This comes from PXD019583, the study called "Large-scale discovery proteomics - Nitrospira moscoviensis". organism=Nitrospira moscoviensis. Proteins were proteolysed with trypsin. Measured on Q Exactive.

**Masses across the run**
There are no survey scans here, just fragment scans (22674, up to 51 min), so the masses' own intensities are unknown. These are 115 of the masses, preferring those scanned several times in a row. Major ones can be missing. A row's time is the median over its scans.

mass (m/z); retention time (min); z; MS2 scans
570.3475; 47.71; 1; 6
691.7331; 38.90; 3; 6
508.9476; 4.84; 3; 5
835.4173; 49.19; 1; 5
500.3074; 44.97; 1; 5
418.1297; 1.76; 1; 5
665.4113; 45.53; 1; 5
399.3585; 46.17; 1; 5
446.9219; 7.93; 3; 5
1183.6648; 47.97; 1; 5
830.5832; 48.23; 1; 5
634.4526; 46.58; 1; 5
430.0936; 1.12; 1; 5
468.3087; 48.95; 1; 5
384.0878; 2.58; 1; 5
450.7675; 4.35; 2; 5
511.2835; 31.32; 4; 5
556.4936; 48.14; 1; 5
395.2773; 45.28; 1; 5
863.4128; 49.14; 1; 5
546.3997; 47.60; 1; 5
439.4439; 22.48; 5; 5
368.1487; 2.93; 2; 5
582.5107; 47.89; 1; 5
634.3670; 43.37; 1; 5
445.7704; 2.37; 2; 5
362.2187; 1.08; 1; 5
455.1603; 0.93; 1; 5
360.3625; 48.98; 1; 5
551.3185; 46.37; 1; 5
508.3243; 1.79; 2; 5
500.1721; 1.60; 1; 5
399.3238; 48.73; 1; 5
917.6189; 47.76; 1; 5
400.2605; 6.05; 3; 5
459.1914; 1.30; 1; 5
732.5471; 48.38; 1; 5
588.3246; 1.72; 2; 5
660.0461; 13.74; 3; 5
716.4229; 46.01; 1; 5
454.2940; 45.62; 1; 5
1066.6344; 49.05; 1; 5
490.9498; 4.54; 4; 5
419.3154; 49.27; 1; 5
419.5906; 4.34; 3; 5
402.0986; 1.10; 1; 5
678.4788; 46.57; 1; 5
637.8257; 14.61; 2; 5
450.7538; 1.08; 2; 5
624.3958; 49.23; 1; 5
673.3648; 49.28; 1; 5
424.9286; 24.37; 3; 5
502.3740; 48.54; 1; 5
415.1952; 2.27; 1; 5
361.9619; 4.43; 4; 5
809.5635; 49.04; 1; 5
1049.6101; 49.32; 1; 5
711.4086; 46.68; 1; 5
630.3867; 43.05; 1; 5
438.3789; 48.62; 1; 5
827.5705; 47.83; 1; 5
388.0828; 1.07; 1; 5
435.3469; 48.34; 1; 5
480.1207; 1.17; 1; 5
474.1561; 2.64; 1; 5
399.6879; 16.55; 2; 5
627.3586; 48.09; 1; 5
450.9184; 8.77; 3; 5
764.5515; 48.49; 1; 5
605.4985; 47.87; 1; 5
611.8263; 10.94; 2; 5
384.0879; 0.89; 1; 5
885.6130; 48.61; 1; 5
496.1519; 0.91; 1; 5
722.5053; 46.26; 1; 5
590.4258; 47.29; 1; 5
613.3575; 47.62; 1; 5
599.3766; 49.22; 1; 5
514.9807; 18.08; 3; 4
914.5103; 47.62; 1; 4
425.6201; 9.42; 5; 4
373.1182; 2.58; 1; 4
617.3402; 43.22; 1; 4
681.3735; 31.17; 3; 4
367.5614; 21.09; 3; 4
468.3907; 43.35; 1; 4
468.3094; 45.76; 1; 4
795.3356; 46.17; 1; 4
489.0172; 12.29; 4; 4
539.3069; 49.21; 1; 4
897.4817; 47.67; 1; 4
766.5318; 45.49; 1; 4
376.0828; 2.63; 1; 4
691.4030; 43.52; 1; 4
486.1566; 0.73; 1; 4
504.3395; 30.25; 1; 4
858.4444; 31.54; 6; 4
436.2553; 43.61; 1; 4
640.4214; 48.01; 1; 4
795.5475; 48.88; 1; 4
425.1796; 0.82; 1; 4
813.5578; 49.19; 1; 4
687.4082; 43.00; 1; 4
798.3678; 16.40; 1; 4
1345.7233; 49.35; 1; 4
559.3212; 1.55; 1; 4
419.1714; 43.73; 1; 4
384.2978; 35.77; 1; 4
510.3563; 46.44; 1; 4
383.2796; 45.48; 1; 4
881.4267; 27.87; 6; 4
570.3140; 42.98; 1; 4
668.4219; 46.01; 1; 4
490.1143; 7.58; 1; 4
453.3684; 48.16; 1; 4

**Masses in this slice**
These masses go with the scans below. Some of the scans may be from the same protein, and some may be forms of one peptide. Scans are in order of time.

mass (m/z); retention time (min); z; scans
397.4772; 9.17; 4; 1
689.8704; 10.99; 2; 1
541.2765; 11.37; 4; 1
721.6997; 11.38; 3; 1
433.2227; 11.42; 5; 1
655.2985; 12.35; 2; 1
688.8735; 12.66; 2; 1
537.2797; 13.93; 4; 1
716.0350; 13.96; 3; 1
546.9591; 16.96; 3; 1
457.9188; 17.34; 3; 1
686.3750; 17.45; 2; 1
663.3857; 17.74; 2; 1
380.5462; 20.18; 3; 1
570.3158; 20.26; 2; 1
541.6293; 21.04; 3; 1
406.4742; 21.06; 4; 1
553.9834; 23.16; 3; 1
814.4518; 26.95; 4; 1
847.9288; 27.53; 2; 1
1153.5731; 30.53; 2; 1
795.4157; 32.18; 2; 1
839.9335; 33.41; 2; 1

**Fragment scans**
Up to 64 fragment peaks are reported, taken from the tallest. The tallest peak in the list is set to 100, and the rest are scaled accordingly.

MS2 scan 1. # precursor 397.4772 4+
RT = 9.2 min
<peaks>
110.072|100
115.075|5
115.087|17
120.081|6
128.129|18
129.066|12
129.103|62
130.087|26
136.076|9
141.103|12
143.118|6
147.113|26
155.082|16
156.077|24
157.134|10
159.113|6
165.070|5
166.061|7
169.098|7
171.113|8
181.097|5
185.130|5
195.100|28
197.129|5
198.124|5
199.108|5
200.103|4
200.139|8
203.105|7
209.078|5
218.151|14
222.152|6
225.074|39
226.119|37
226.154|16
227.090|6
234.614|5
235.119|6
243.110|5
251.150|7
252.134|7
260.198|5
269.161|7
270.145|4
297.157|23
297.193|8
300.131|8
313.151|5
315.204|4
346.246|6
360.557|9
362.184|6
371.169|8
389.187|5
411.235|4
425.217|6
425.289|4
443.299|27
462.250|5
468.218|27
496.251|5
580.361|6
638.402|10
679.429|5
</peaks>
Matched peaks: 147.113 -> y1+; 218.151 -> y2+; 346.246 -> y3+; 443.299 -> y4+; 222.152 -> y4++; 580.361 -> y5+; 679.429 -> y6+; 389.187 -> b3+; 129.103 -> y1-H2O+; 130.087 -> y1-NH3+; 200.139 -> y2-H2O+; 425.289 -> y4-H2O+; 462.250 -> b4-CH4SO+; 252.134 -> internal PTA-H2O; 270.145 -> internal PTA; 297.193 -> internal PKA; 110.072 -> H immonium
Proposed peptides:
1. M[Oxidation]QIHPTAIVHPKAK (99%)
Source protein: Acyl-[acyl-carrier-protein]--UDP-N-acetylglucosamine O-acyltransferase (lpxA, A0A0K2GG54)

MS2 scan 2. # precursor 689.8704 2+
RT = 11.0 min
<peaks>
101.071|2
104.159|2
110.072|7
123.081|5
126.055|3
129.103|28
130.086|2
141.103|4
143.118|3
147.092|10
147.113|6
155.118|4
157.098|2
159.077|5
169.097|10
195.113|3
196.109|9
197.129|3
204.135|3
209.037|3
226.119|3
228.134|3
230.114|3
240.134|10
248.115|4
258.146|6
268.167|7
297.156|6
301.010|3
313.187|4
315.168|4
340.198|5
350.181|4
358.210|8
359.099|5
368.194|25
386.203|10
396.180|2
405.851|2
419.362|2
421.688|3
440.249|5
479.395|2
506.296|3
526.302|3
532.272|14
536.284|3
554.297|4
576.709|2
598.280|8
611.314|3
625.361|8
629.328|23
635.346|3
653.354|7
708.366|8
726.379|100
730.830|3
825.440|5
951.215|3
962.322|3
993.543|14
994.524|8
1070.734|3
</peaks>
Matched peaks: 147.113 -> y1+; 204.135 -> y2+; 532.272 -> y6+; 629.328 -> y7+; 726.379 -> y8+; 825.440 -> y9+; 993.543 -> y11+; 157.098 -> b1+; 258.146 -> b2+; 315.168 -> b3+; 386.203 -> b4+; 554.297 -> b6+; 653.354 -> b7+; 130.086 -> y1-NH3+; 611.314 -> y7-H2O+; 708.366 -> y8-H2O+; 240.134 -> b2-H2O+; 297.156 -> b3-H2O+; 368.194 -> b4-H2O+; 536.284 -> b6-H2O+; 635.346 -> b7-H2O+; 129.103 -> a1+; 358.210 -> a4+; 526.302 -> a6+; 141.103 -> internal AP-CO; 159.077 -> internal TG; 169.097 -> internal AP; 195.113 -> internal PP; 197.129 -> internal VP; 226.119 -> internal GAP; 230.114 -> internal TGA; 268.167 -> internal PAV
Proposed peptides:
1. [Formyl]-KTGAPAVPPPSGSGK (60%)
2. K[Formyl]TGAPAVPPPSGSGK (25%)
3. KT[Formyl]GAPAVPPPSGSGK (5%)
The peaks do not settle the modification site.
Source protein: Large ribosomal subunit protein bL17 (rplQ, A0A0K2GAN0)

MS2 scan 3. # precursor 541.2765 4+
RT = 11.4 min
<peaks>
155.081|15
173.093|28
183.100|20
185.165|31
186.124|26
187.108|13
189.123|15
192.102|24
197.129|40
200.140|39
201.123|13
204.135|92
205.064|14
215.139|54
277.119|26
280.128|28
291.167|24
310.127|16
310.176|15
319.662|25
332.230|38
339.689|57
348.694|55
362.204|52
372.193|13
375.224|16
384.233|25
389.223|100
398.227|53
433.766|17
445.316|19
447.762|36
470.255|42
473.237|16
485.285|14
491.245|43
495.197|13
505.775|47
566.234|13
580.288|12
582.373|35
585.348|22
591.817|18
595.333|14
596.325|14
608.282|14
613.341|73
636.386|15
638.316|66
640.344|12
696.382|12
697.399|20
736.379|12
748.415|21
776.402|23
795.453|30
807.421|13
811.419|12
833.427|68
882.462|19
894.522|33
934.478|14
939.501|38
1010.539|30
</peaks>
Matched peaks: 204.135 -> y2+; 332.230 -> y3+; 445.316 -> y4+; 582.373 -> y5+; 697.399 -> y6+; 939.501 -> y9+; 470.255 -> y9++; 1010.539 -> y10+; 505.775 -> y10++; 591.817 -> y12++; 384.233 -> b3+; 485.285 -> b4+; 613.341 -> b5+; 776.402 -> b6+; 833.427 -> b7+; 186.124 -> y2-H2O+; 187.108 -> y2-NH3+; 595.333 -> b5-H2O+; 200.140 -> a2+; 585.348 -> a5+; 748.415 -> a6+
Proposed peptides:
1. NLRTQYGM[Oxidation]TAAGGQDHLKGK (99%)
Source protein: Serine-glyoxylate transaminase (sgaA, A0A0K2GGS4)

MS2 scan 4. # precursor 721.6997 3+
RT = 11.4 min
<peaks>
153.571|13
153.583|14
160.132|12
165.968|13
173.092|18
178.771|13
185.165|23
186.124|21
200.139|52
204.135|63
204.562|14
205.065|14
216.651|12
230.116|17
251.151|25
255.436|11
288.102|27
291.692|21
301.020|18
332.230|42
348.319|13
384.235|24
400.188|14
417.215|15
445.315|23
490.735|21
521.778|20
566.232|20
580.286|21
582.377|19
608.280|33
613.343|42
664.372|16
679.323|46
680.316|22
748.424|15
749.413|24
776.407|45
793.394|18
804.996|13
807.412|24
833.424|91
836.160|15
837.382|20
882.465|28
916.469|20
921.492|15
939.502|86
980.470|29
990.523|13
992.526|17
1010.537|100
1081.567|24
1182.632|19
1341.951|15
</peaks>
Matched peaks: 204.135 -> y2+; 332.230 -> y3+; 445.315 -> y4+; 582.377 -> y5+; 291.692 -> y5++; 882.465 -> y8+; 939.502 -> y9+; 1010.537 -> y10+; 1081.567 -> y11+; 1182.632 -> y12+; 384.235 -> b3+; 613.343 -> b5+; 776.407 -> b6+; 833.424 -> b7+; 417.215 -> b7++; 980.470 -> b8+; 490.735 -> b8++; 186.124 -> y2-H2O+; 921.492 -> y9-H2O+; 992.526 -> y10-H2O+; 916.469 -> b8-CH4SO+; 200.139 -> a2+; 173.092 -> internal TA; 205.065 -> internal GM[Oxidation]; 230.116 -> internal TQ; 251.151 -> internal HL
Proposed peptides:
1. NLRTQYGM[Oxidation]TAAGGQDHLKGK as its M+1 isotope (99%)
Source protein: Serine-glyoxylate transaminase (sgaA, A0A0K2GGS4)

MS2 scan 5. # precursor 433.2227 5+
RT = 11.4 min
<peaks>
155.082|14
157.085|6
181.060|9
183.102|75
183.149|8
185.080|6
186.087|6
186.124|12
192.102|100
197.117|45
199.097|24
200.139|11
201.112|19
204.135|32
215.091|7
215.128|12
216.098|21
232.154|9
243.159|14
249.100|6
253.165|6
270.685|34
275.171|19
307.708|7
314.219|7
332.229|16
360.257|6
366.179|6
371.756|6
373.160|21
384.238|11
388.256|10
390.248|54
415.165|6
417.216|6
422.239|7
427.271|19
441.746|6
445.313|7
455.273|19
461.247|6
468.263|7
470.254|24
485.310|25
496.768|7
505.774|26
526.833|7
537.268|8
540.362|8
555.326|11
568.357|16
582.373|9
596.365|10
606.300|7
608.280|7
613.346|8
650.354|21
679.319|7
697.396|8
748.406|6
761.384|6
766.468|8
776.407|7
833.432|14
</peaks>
Same neutral mass as scan 3, at another charge and at about the same time. The peaks in common include scan 3's b7+, y2+, y3+, y4+, y5+, y6+, y9++ and y10++.
Matched peaks: 204.135 -> y2+; 332.229 -> y3+; 445.313 -> y4+; 582.373 -> y5+; 697.396 -> y6+; 441.746 -> y8++; 470.254 -> y9++; 505.774 -> y10++; 384.238 -> b3+; 613.346 -> b5+; 776.407 -> b6+; 833.432 -> b7+; 417.216 -> b7++; 186.124 -> y2-H2O+; 314.219 -> y3-H2O+; 461.247 -> y9-H2O++; 496.768 -> y10-H2O++; 468.263 -> b4-NH3+; 200.139 -> a2+; 186.087 -> internal AGG; 366.179 -> internal DHL
Proposed peptides:
1. NLRTQYGM[Oxidation]TAAGGQDHLKGK (99%)
Source protein: Serine-glyoxylate transaminase (sgaA, A0A0K2GGS4)

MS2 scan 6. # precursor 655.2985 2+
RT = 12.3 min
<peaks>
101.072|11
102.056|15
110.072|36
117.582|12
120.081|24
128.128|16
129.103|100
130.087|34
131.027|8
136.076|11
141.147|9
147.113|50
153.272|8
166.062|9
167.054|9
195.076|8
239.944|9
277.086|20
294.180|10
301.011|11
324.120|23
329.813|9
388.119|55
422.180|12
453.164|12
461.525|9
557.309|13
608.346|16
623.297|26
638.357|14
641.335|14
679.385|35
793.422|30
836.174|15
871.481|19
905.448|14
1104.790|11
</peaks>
Matched peaks: 147.113 -> y1+; 294.180 -> y2+; 608.346 -> y5+; 679.385 -> y6+; 793.422 -> y7+; 388.119 -> b3+; 129.103 -> y1-H2O+; 130.087 -> y1-NH3+; 905.448 -> y8-NH3+; 324.120 -> b3-CH4SO+; 623.297 -> parent-CH4SO++; 101.072 -> Q immonium; 102.056 -> E immonium; 120.081 -> F immonium
Proposed peptides:
1. [Gln->pyro-Glu]-QEM[Oxidation]ENATRGFK (99%)
Source protein: RND-type efflux transporter, membrane-fusion protein (NITMOv2_3977, A0A0K2GHE9)

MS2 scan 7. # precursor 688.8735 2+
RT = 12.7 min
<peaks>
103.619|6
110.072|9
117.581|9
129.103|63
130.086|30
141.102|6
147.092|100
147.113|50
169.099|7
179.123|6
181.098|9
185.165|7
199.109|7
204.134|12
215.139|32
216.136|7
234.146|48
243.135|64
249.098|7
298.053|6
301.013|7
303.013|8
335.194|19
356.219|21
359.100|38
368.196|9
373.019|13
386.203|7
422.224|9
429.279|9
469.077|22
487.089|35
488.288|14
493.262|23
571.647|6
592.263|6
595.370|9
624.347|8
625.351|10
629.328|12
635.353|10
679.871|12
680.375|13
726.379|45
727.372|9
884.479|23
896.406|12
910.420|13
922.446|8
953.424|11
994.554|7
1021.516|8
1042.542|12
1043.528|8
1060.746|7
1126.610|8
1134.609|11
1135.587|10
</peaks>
Matched peaks: 147.113 -> y1+; 234.146 -> y2+; 335.194 -> y3+; 422.224 -> y4+; 493.262 -> y5+; 922.446 -> y9+; 1021.516 -> y10+; 1134.609 -> y11+; 243.135 -> b2+; 356.219 -> b3+; 884.479 -> b8+; 1042.542 -> b10+; 129.103 -> y1-H2O+; 130.086 -> y1-NH3+; 216.136 -> y2-H2O+; 215.139 -> a2+; 679.871 -> parent-H2O++; 680.375 -> parent-H2O++ isotope
Proposed peptides:
1. IELVSRADASTSK (99%)
Source protein: Large ribosomal subunit protein bL17 (rplQ, A0A0K2GAN0)

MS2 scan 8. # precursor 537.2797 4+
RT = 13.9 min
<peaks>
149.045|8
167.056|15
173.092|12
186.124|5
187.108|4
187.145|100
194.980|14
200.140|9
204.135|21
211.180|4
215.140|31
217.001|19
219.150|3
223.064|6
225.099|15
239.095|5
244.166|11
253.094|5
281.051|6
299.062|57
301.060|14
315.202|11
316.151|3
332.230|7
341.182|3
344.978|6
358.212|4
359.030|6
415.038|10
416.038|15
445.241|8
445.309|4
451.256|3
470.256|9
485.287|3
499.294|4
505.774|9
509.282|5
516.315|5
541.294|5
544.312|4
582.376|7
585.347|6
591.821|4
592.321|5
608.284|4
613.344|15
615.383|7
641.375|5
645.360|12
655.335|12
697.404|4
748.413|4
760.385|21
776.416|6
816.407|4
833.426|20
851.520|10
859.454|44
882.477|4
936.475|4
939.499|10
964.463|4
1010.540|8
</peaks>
Compared with scan 3, the neutral mass is about 15.99 Da lighter. Recurring here: that scan's y4+, y5+, y6+, y9+, y9++, y10+, y10++ and y12++.
Matched peaks: 204.135 -> y2+; 332.230 -> y3+; 445.309 -> y4+; 582.376 -> y5+; 697.404 -> y6+; 882.477 -> y8+; 939.499 -> y9+; 470.256 -> y9++; 1010.540 -> y10+; 505.774 -> y10++; 541.294 -> y11++; 591.821 -> y12++; 485.287 -> b4+; 613.344 -> b5+; 776.416 -> b6+; 833.426 -> b7+; 964.463 -> b8+; 186.124 -> y2-H2O+; 187.108 -> y2-NH3+; 315.202 -> y3-NH3+; 816.407 -> b7-NH3+; 200.140 -> a2+; 585.347 -> a5+; 748.413 -> a6+; 936.475 -> a8+; 592.321 -> y12++ isotope
Proposed peptides:
1. NLRTQYGMTAAGGQDHLKGK (99%)
Source protein: Serine-glyoxylate transaminase (sgaA, A0A0K2GGS4)

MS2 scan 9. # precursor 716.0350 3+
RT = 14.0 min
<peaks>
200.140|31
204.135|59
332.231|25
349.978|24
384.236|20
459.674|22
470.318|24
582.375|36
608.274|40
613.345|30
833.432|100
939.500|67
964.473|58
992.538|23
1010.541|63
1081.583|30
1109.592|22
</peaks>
The same neutral mass as scan 8, in a different charge state and at about the same time. Recurring here: that scan's b5+, b7+, b8+, y2+, y3+, y5+, y9+ and y10+.
Matched peaks: 204.135 -> y2+; 332.231 -> y3+; 582.375 -> y5+; 939.500 -> y9+; 1010.541 -> y10+; 1081.583 -> y11+; 384.236 -> b3+; 613.345 -> b5+; 833.432 -> b7+; 964.473 -> b8+; 992.538 -> y10-H2O+; 200.140 -> a2+
Proposed peptides:
1. NLRTQYGMTAAGGQDHLKGK (99%)
Source protein: Serine-glyoxylate transaminase (sgaA, A0A0K2GGS4)

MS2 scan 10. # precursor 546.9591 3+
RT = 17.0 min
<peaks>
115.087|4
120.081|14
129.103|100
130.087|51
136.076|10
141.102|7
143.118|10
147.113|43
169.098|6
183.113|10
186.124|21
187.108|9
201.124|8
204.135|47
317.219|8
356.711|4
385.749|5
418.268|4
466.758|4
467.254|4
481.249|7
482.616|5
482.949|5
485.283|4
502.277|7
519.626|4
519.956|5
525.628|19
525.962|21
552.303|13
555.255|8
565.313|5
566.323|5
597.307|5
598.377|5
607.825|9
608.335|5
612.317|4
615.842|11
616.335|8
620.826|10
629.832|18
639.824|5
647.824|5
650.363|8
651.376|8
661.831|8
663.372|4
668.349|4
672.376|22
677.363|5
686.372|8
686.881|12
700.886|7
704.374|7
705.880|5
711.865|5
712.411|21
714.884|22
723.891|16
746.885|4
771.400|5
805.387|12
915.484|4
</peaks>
Matched peaks: 147.113 -> y1+; 204.135 -> y2+; 317.219 -> y3+; 418.268 -> y4+; 705.880 -> y12++; 805.387 -> b7+; 481.249 -> b8++; 661.831 -> b11++; 746.885 -> b13++; 129.103 -> y1-H2O+; 130.087 -> y1-NH3+; 186.124 -> y2-H2O+; 187.108 -> y2-NH3+; 201.124 -> a2+; 525.628 -> parent-CH4SO+++; 120.081 -> F immonium; 525.962 -> parent-CH4SO+++ isotope
Proposed peptides:
1. EVRGFTDRM[Oxidation]ITLGK (99%)
Source protein: Large ribosomal subunit protein bL17 (rplQ, A0A0K2GAN0)

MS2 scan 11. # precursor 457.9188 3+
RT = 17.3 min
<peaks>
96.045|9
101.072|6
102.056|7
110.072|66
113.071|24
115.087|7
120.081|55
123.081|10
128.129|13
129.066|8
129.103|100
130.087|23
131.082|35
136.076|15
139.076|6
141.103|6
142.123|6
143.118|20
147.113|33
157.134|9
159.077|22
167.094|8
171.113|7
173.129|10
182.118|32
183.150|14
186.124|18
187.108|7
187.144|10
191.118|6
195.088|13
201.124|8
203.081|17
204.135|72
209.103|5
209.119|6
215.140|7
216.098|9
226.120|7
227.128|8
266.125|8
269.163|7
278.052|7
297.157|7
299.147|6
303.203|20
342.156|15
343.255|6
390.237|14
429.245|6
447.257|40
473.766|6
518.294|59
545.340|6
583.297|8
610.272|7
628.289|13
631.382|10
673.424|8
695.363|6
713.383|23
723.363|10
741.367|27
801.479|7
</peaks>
Matched peaks: 147.113 -> y1+; 204.135 -> y2+; 303.203 -> y3+; 390.237 -> y4+; 447.257 -> y5+; 518.294 -> y6+; 631.382 -> y7+; 801.479 -> y9+; 159.077 -> b2+; 628.289 -> b7+; 741.367 -> b8+; 129.103 -> y1-H2O+; 130.087 -> y1-NH3+; 186.124 -> y2-H2O+; 187.108 -> y2-NH3+; 429.245 -> y5-H2O+; 610.272 -> b7-H2O+; 723.363 -> b8-H2O+; 131.082 -> a2+; 101.072 -> internal AG-CO; 129.066 -> internal AG; 143.118 -> internal GL-CO; 167.094 -> internal GH-CO; 171.113 -> internal GL; 195.088 -> internal GH; 209.103 -> internal HA; 216.098 -> internal AGS; 266.125 -> internal GHA; 342.156 -> internal FGH; 110.072 -> H immonium; 120.081 -> F immonium
Proposed peptides:
1. GTFGHAGLIAGSVGK (99%)
Source protein: Bifunctional NAD(P)H-hydrate repair enzyme (nnr, A0A0K2GIS6)

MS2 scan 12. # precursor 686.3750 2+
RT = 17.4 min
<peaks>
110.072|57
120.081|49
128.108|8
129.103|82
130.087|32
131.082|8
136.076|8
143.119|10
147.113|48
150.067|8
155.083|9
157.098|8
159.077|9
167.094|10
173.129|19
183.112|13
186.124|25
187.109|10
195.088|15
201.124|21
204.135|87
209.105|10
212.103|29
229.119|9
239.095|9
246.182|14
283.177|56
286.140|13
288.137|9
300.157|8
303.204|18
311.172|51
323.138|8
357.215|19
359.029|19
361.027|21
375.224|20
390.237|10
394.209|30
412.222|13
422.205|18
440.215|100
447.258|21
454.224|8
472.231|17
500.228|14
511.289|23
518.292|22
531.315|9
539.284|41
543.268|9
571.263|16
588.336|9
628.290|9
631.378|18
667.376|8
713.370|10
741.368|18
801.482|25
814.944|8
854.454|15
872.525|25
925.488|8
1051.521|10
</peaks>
Same neutral mass as scan 11, in a different charge state and at about the same time. The peaks in common include that scan's y1+, y2+, y3+, y4+, y5+, y6+, y7+ and y9+.
Matched peaks: 147.113 -> y1+; 204.135 -> y2+; 303.204 -> y3+; 390.237 -> y4+; 447.258 -> y5+; 518.292 -> y6+; 631.378 -> y7+; 801.482 -> y9+; 872.525 -> y10+; 159.077 -> b2+; 500.228 -> b5+; 571.263 -> b6+; 628.290 -> b7+; 741.368 -> b8+; 854.454 -> b9+; 925.488 -> b10+; 129.103 -> y1-H2O+; 130.087 -> y1-NH3+; 186.124 -> y2-H2O+; 187.109 -> y2-NH3+; 288.137 -> b3-H2O+; 1051.521 -> b12-H2O+; 131.082 -> a2+; 472.231 -> a5+; 543.268 -> a6+; 713.370 -> a8+; 110.072 -> H immonium; 120.081 -> F immonium
Proposed peptides:
1. GTFGHAGLIAGSVGK (99%)
Source protein: Bifunctional NAD(P)H-hydrate repair enzyme (nnr, A0A0K2GIS6)

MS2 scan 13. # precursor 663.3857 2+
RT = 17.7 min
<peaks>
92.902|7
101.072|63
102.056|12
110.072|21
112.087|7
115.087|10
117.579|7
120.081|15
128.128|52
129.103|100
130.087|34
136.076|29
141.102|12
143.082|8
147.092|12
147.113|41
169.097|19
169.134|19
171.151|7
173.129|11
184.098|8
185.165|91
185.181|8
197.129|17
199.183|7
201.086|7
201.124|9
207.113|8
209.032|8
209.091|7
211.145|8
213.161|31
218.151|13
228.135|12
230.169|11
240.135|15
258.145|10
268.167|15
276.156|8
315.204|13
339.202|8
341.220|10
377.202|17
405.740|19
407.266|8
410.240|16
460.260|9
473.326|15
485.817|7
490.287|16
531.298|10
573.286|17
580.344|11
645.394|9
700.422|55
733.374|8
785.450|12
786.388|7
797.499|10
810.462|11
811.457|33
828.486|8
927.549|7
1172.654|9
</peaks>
Matched peaks: none made
Proposed peptides: unassigned

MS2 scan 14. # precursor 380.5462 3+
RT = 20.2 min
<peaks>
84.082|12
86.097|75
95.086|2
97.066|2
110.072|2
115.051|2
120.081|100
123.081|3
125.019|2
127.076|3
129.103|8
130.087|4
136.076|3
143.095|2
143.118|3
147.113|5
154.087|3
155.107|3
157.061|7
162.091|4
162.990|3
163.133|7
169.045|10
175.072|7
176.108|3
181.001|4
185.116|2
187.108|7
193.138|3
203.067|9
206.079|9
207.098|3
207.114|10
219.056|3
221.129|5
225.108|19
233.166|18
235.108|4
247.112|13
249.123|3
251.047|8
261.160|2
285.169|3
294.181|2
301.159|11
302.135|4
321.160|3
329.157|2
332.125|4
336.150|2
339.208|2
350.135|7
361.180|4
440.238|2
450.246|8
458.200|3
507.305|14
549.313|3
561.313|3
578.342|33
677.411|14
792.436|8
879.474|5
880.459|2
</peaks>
Matched peaks: 147.113 -> y1+; 294.181 -> y2+; 507.305 -> y4+; 578.342 -> y5+; 677.411 -> y6+; 339.208 -> y6++; 792.436 -> y7+; 879.474 -> y8+; 440.238 -> y8++; 261.160 -> b2+; 129.103 -> y1-H2O+; 130.087 -> y1-NH3+; 561.313 -> y5-NH3+; 233.166 -> a2+; 175.072 -> internal SD-CO; 203.067 -> internal SD; 207.114 -> internal FS-CO; 235.108 -> internal FS; 285.169 -> internal AGR; 302.135 -> internal SDV; 332.125 -> internal FSD-H2O; 350.135 -> internal FSD; 84.082 -> K-NH3 immonium; 86.097 -> L/I immonium; 120.081 -> F immonium
Proposed peptides:
1. LFSDVAGRFK (99%)
Source protein: Large ribosomal subunit protein bL17 (rplQ, A0A0K2GAN0)

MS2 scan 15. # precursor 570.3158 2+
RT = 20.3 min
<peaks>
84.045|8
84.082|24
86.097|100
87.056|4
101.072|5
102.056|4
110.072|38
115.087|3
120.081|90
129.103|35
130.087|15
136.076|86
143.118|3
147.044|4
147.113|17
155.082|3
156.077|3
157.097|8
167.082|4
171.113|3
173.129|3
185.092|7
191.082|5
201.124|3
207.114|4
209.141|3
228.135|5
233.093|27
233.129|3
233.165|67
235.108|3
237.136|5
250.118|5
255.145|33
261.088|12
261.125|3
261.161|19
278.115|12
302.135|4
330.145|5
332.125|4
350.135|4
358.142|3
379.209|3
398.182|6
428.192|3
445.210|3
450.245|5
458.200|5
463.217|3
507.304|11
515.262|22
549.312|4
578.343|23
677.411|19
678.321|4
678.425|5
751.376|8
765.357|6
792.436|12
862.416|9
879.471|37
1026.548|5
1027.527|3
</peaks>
Same neutral mass as scan 14, in a different charge state and at about the same time. Shared peaks include scan 14's b2+, y1+, y4+, y5+, y6+, y7+ and y8+.
Matched peaks: 147.113 -> y1+; 507.304 -> y4+; 578.343 -> y5+; 677.411 -> y6+; 792.436 -> y7+; 879.471 -> y8+; 261.161 -> b2+; 463.217 -> b4+; 129.103 -> y1-H2O+; 130.087 -> y1-NH3+; 445.210 -> b4-H2O+; 233.165 -> a2+; 143.118 -> internal VA-CO; 171.113 -> internal VA; 207.114 -> internal FS-CO; 228.135 -> internal VAG; 235.108 -> internal FS; 302.135 -> internal SDV; 332.125 -> internal FSD-H2O; 350.135 -> internal FSD; 84.082 -> K-NH3 immonium; 86.097 -> L/I immonium; 120.081 -> F immonium
Proposed peptides:
1. LFSDVAGRFK (99%)
Source protein: Large ribosomal subunit protein bL17 (rplQ, A0A0K2GAN0)

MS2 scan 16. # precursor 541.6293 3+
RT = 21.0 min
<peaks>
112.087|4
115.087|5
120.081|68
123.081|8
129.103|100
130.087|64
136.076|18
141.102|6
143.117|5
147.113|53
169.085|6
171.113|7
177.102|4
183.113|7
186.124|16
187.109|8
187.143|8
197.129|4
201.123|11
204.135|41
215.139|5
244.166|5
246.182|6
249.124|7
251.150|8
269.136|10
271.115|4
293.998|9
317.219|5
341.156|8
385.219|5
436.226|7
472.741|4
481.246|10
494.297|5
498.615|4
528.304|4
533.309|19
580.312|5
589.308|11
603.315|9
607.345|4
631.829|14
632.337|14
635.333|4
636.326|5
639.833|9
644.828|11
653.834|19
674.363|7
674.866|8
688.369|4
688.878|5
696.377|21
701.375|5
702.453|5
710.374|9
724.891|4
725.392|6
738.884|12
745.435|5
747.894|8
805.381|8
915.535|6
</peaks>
Against scan 10, the neutral mass is about 15.99 Da lighter. Recurring here: that scan's b7+, b8++, y1+, y2+ and y3+. Moved by the same mass, divided by the ion's charge: scan 10's b11++ to 653.834, b13++ to 738.884.
Matched peaks: 147.113 -> y1+; 204.135 -> y2+; 317.219 -> y3+; 498.615 -> y13+++; 385.219 -> b3+; 589.308 -> b5+; 805.381 -> b7+; 481.246 -> b8++; 603.315 -> b10++; 653.834 -> b11++; 710.374 -> b12++; 738.884 -> b13++; 129.103 -> y1-H2O+; 130.087 -> y1-NH3+; 186.124 -> y2-H2O+; 187.109 -> y2-NH3+; 688.878 -> y12-H2O++; 644.828 -> b11-H2O++; 701.375 -> b12-H2O++; 201.123 -> a2+; 143.117 -> internal LG-CO; 171.113 -> internal LG; 187.143 -> internal IT-CO; 197.129 -> internal IT-H2O; 215.139 -> internal IT; 249.124 -> internal FT; 112.087 -> R-NH3 immonium; 120.081 -> F immonium
Proposed peptides:
1. EVRGFTDRMITLGK (99%)
Source protein: Large ribosomal subunit protein bL17 (rplQ, A0A0K2GAN0)

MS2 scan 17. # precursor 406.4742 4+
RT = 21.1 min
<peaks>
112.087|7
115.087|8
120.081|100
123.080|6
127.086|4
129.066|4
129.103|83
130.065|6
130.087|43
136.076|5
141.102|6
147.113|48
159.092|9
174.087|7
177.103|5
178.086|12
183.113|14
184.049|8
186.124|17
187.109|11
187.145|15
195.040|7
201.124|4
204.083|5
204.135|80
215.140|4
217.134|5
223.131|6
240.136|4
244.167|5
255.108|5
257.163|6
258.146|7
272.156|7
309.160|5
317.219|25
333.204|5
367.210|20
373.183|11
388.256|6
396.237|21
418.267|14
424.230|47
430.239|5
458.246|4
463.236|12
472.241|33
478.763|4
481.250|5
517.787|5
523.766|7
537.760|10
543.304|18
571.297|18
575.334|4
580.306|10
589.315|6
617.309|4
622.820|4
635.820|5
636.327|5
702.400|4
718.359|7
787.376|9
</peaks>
The same neutral mass as scan 16, in a different charge state and at about the same time. Recurring here: scan 16's b5+, b8++, y1+, y2+ and y3+.
Matched peaks: 147.113 -> y1+; 204.135 -> y2+; 317.219 -> y3+; 418.267 -> y4+; 517.787 -> y9++; 589.315 -> b5+; 481.250 -> b8++; 129.103 -> y1-H2O+; 130.087 -> y1-NH3+; 186.124 -> y2-H2O+; 187.109 -> y2-NH3+; 367.210 -> b3-H2O+; 424.230 -> b4-H2O+; 571.297 -> b5-H2O+; 787.376 -> b7-H2O+; 472.241 -> b8-H2O++; 537.760 -> b9-H2O++; 201.124 -> a2+; 187.145 -> internal IT-CO; 215.140 -> internal IT; 373.183 -> internal TDR; 112.087 -> R-NH3 immonium; 120.081 -> F immonium
Proposed peptides:
1. EVRGFTDRMITLGK (90%)
Source protein: Large ribosomal subunit protein bL17 (rplQ, A0A0K2GAN0)

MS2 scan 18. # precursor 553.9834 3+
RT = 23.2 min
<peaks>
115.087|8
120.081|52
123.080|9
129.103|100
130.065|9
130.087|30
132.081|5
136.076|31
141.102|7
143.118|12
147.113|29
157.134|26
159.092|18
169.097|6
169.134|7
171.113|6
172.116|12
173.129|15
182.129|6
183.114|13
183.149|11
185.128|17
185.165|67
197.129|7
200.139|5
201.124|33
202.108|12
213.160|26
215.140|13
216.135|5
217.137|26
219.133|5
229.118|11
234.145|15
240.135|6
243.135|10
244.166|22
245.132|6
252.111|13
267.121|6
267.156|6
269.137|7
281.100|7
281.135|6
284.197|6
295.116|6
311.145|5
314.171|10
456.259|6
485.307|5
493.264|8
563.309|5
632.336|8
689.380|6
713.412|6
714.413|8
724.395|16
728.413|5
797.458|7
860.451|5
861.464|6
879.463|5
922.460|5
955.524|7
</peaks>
Compared with scan 7, the neutral mass is about 283.20 Da heavier. Recurring here: scan 7's y1+, y2+, y5+ and y9+.
Matched peaks: 147.113 -> y1+; 234.145 -> y2+; 493.264 -> y5+; 922.460 -> y9+; 632.336 -> y12++; 724.395 -> y14++; 213.160 -> b2+; 284.197 -> b3+; 129.103 -> y1-H2O+; 130.087 -> y1-NH3+; 216.135 -> y2-H2O+; 185.165 -> a2+; 314.171 -> internal AIE
Proposed peptides:
1. LVAIELVSRADASTSK (90%)
Source protein: Large ribosomal subunit protein bL17 (rplQ, A0A0K2GAN0)

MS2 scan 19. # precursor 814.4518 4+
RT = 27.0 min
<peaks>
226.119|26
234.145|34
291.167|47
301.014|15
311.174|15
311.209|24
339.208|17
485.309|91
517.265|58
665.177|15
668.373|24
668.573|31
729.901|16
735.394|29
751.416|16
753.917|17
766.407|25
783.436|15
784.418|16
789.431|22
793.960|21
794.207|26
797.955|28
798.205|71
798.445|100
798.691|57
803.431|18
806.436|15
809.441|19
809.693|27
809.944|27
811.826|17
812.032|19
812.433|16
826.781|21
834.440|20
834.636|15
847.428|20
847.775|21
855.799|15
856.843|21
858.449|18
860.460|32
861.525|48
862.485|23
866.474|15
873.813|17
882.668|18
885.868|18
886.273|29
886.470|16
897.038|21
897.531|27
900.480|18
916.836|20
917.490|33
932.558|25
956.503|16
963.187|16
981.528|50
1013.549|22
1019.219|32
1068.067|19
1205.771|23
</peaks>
Matched peaks: 234.145 -> y2+; 291.167 -> y3+; 766.407 -> y16++; 866.474 -> y18++; 873.813 -> y25+++; 916.836 -> y26+++; 981.528 -> y28+++; 1019.219 -> y29+++; 789.431 -> y30++++; 862.485 -> b8+; 812.433 -> b14++; 803.431 -> b14-H2O++; 809.693 -> parent-H2O++++; 809.944 -> parent-NH3++++
Proposed peptides:
1. VVIGHENILREYVTVNRATVQGGGVTSLGSK as its M+1 isotope (25%)
Source protein: Acyl-[acyl-carrier-protein]--UDP-N-acetylglucosamine O-acyltransferase (lpxA, A0A0K2GG54), if the peptide is right

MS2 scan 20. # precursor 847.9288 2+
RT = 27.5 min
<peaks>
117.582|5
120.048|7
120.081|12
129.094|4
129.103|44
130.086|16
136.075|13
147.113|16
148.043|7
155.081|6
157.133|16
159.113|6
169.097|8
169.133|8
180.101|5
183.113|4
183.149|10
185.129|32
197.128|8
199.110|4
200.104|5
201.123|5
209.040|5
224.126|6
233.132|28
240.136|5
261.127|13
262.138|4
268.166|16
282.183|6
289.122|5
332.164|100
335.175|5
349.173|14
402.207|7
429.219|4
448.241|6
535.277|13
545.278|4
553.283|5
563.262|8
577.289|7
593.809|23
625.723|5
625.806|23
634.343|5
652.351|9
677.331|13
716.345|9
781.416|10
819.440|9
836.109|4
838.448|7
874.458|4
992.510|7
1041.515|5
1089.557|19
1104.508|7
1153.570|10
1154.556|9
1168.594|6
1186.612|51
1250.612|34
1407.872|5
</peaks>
Matched peaks: 147.113 -> y1+; 262.138 -> y2+; 349.173 -> y3+; 448.241 -> y4+; 535.277 -> y5+; 634.343 -> y6+; 781.416 -> y7+; 1153.570 -> y11+; 577.289 -> y11++; 1250.612 -> y12+; 625.806 -> y12++; 185.129 -> b2+; 332.164 -> b3+; 129.103 -> y1-H2O+; 130.086 -> y1-NH3+; 992.510 -> y10-CH4SO+; 1089.557 -> y11-CH4SO+; 1186.612 -> y12-CH4SO+; 593.809 -> y12-CH4SO++; 268.166 -> b3-CH4SO+; 157.133 -> a2+; 155.081 -> internal PG; 233.132 -> internal LM[Oxidation]-CO; 261.127 -> internal LM[Oxidation]; 120.081 -> F immonium
Proposed peptides:
1. ALM[Oxidation]LPPGM[Oxidation]AFVSVSDK (99%)
Source protein: Serine-glyoxylate transaminase (sgaA, A0A0K2GGS4)

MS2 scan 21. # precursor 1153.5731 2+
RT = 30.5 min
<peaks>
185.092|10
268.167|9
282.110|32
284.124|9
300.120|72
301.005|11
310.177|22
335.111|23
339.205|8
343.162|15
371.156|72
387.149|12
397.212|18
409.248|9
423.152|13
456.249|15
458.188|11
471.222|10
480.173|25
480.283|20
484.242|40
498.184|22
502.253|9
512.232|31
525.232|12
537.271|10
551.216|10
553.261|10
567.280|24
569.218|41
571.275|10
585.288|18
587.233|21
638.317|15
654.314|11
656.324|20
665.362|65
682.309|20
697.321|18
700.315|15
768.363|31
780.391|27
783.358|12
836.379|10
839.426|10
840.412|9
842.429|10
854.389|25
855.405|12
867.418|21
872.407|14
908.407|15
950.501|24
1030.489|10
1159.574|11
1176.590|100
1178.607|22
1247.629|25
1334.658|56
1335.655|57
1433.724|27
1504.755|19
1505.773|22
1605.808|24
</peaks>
Matched peaks: 310.177 -> y2+; 409.248 -> y3+; 480.283 -> y4+; 665.362 -> y6+; 780.391 -> y7+; 950.501 -> y9+; 1176.590 -> y11+; 1247.629 -> y12+; 1334.658 -> y13+; 1433.724 -> y14+; 1504.755 -> y15+; 1605.808 -> y16+; 587.233 -> b6+; 700.315 -> b7+; 872.407 -> b9+; 1159.574 -> y11-NH3+; 498.184 -> b5-H2O+; 569.218 -> b6-H2O+; 682.309 -> b7-H2O+; 783.358 -> b8-H2O+; 854.389 -> b9-H2O+; 185.092 -> internal SP; 282.110 -> internal PSD-H2O; 284.124 -> internal PEG; 300.120 -> internal PSD; 343.162 -> internal GIDG; 371.156 -> internal PSDA; 387.149 -> internal SPSD; 484.242 -> internal PSDAL; 585.288 -> internal PSDALT; 1335.655 -> y13+ isotope
Proposed peptides:
1. ESPSDALTAVSAPEGIDGQAVYK as its M+1 isotope (99%)
Source protein: Serine-glyoxylate transaminase (sgaA, A0A0K2GGS4)

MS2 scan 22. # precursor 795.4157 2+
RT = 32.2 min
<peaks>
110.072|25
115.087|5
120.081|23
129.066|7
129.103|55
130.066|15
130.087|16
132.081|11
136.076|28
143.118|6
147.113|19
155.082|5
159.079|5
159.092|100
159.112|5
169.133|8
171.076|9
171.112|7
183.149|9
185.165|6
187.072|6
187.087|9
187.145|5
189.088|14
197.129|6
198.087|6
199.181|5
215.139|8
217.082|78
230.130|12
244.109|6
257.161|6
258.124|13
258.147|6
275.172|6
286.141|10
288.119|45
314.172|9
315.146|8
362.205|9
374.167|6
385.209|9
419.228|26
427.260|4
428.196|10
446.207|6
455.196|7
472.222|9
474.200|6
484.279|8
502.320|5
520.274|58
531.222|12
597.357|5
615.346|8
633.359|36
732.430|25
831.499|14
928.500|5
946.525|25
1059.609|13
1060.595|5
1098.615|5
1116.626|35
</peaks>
Matched peaks: 147.113 -> y1+; 275.172 -> y2+; 362.205 -> y3+; 419.228 -> y4+; 520.274 -> y5+; 633.359 -> y6+; 732.430 -> y7+; 831.499 -> y8+; 946.525 -> y9+; 1059.609 -> y10+; 1116.626 -> y11+; 217.082 -> b2+; 288.119 -> b3+; 474.200 -> b4+; 531.222 -> b5+; 129.103 -> y1-H2O+; 130.087 -> y1-NH3+; 257.161 -> y2-H2O+; 258.147 -> y2-NH3+; 615.346 -> y6-H2O+; 1098.615 -> y11-H2O+; 189.088 -> a2+; 446.207 -> a4+; 143.118 -> internal GL-CO; 171.112 -> internal GL; 187.072 -> internal DA; 187.145 -> internal IT-CO; 197.129 -> internal IT-H2O; 215.139 -> internal IT; 230.130 -> internal AW-CO; 244.109 -> internal WG; 258.124 -> internal AW; 286.141 -> internal GLD; 314.172 -> internal DVV; 315.146 -> internal AWG; 374.167 -> internal TGSQ; 385.209 -> internal GLDV; 427.260 -> internal LDVV; 472.222 -> internal WGLD; 159.092 -> W immonium
Proposed peptides:
1. TDAWGLDVVITGSQK (99%)
Source protein: Serine-glyoxylate transaminase (sgaA, A0A0K2GGS4)

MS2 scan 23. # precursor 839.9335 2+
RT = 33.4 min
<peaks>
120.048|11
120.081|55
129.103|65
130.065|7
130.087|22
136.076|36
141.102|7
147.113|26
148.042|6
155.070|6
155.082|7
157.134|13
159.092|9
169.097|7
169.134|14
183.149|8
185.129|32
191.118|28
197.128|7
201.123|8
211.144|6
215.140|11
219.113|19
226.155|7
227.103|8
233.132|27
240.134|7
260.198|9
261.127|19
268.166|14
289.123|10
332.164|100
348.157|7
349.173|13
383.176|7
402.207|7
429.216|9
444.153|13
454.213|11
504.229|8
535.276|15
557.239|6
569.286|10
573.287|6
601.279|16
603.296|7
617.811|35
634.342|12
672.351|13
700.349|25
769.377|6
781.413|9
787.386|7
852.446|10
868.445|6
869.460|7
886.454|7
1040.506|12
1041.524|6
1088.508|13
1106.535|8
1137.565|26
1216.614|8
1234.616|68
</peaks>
Against scan 20, this peptide measures about 15.99 Da lighter. Shared peaks include that scan's b2+, b3+, y1+, y3+, y5+, y6+ and y7+. Moved by the same mass, divided by the ion's charge: that scan's y11+ to 1137.565, y11++ to 569.286, y12+ to 1234.616, y12++ to 617.811.
Matched peaks: 147.113 -> y1+; 349.173 -> y3+; 535.276 -> y5+; 634.342 -> y6+; 781.413 -> y7+; 852.446 -> y8+; 1040.506 -> y10+; 1137.565 -> y11+; 569.286 -> y11++; 1234.616 -> y12+; 617.811 -> y12++; 185.129 -> b2+; 332.164 -> b3+; 129.103 -> y1-H2O+; 130.087 -> y1-NH3+; 1216.614 -> y12-H2O+; 268.166 -> b3-CH4SO+; 157.134 -> a2+; 155.082 -> internal PG; 183.149 -> internal LP-CO; 191.118 -> internal AF-CO; 211.144 -> internal LP; 219.113 -> internal AF; 233.132 -> internal LM[Oxidation]-CO; 261.127 -> internal LM[Oxidation]; 383.176 -> internal PPGM; 454.213 -> internal PPGMA; 504.229 -> internal PGMAF; 601.279 -> internal PPGMAF; 603.296 -> internal PGMAFV; 120.081 -> F immonium
Proposed peptides:
1. ALM[Oxidation]LPPGMAFVSVSDK (99%)
Source protein: Serine-glyoxylate transaminase (sgaA, A0A0K2GGS4)

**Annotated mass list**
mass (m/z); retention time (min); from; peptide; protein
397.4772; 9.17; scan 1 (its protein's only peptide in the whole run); M[Oxidation]QIHPTAIVHPKAK; lpxA (rests on one peptide)
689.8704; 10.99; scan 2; [Formyl]-KTGAPAVPPPSGSGK (site uncertain); rplQ
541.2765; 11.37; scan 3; NLRTQYGM[Oxidation]TAAGGQDHLKGK; sgaA
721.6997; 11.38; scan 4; NLRTQYGM[Oxidation]TAAGGQDHLKGK as its M+1 isotope; sgaA
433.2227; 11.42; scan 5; NLRTQYGM[Oxidation]TAAGGQDHLKGK; sgaA
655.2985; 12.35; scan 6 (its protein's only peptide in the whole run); [Gln->pyro-Glu]-QEM[Oxidation]ENATRGFK; RND-type efflux transporter, membrane-fusion protein (A0A0K2GHE9) (rests on one peptide)
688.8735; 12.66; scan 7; IELVSRADASTSK; rplQ
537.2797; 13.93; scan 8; NLRTQYGMTAAGGQDHLKGK; sgaA
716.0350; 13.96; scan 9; NLRTQYGMTAAGGQDHLKGK; sgaA
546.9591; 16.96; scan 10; EVRGFTDRM[Oxidation]ITLGK; rplQ
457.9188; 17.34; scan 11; GTFGHAGLIAGSVGK; nnr
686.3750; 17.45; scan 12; GTFGHAGLIAGSVGK; nnr
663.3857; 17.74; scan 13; unlabelled; -
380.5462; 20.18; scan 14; LFSDVAGRFK; rplQ
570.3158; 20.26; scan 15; LFSDVAGRFK; rplQ
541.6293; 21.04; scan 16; EVRGFTDRMITLGK; rplQ
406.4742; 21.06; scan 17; EVRGFTDRMITLGK; rplQ
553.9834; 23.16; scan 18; LVAIELVSRADASTSK; rplQ
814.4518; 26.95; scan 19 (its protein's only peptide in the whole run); VVIGHENILREYVTVNRATVQGGGVTSLGSK as its M+1 isotope (only a guess); lpxA, if the peptide is right (rests on one peptide)
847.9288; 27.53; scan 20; ALM[Oxidation]LPPGM[Oxidation]AFVSVSDK; sgaA
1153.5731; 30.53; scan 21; ESPSDALTAVSAPEGIDGQAVYK as its M+1 isotope; sgaA
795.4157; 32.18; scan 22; TDAWGLDVVITGSQK; sgaA
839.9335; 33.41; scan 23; ALM[Oxidation]LPPGMAFVSVSDK; sgaA

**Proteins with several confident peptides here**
- Scans 2, 7, 10, 14, 15, 16, 17 and 18: 5 peptides of Large ribosomal subunit protein bL17 (rplQ, A0A0K2GAN0). These scans cover residues 43-56, 79-88 and 110-140 of its 142 residues.
- Scans 3, 4, 5, 8, 9, 20, 21, 22 and 23: 4 peptides of Serine-glyoxylate transaminase (sgaA, A0A0K2GGS4). These scans cover residues 177-207 and 289-331 of its 380 residues.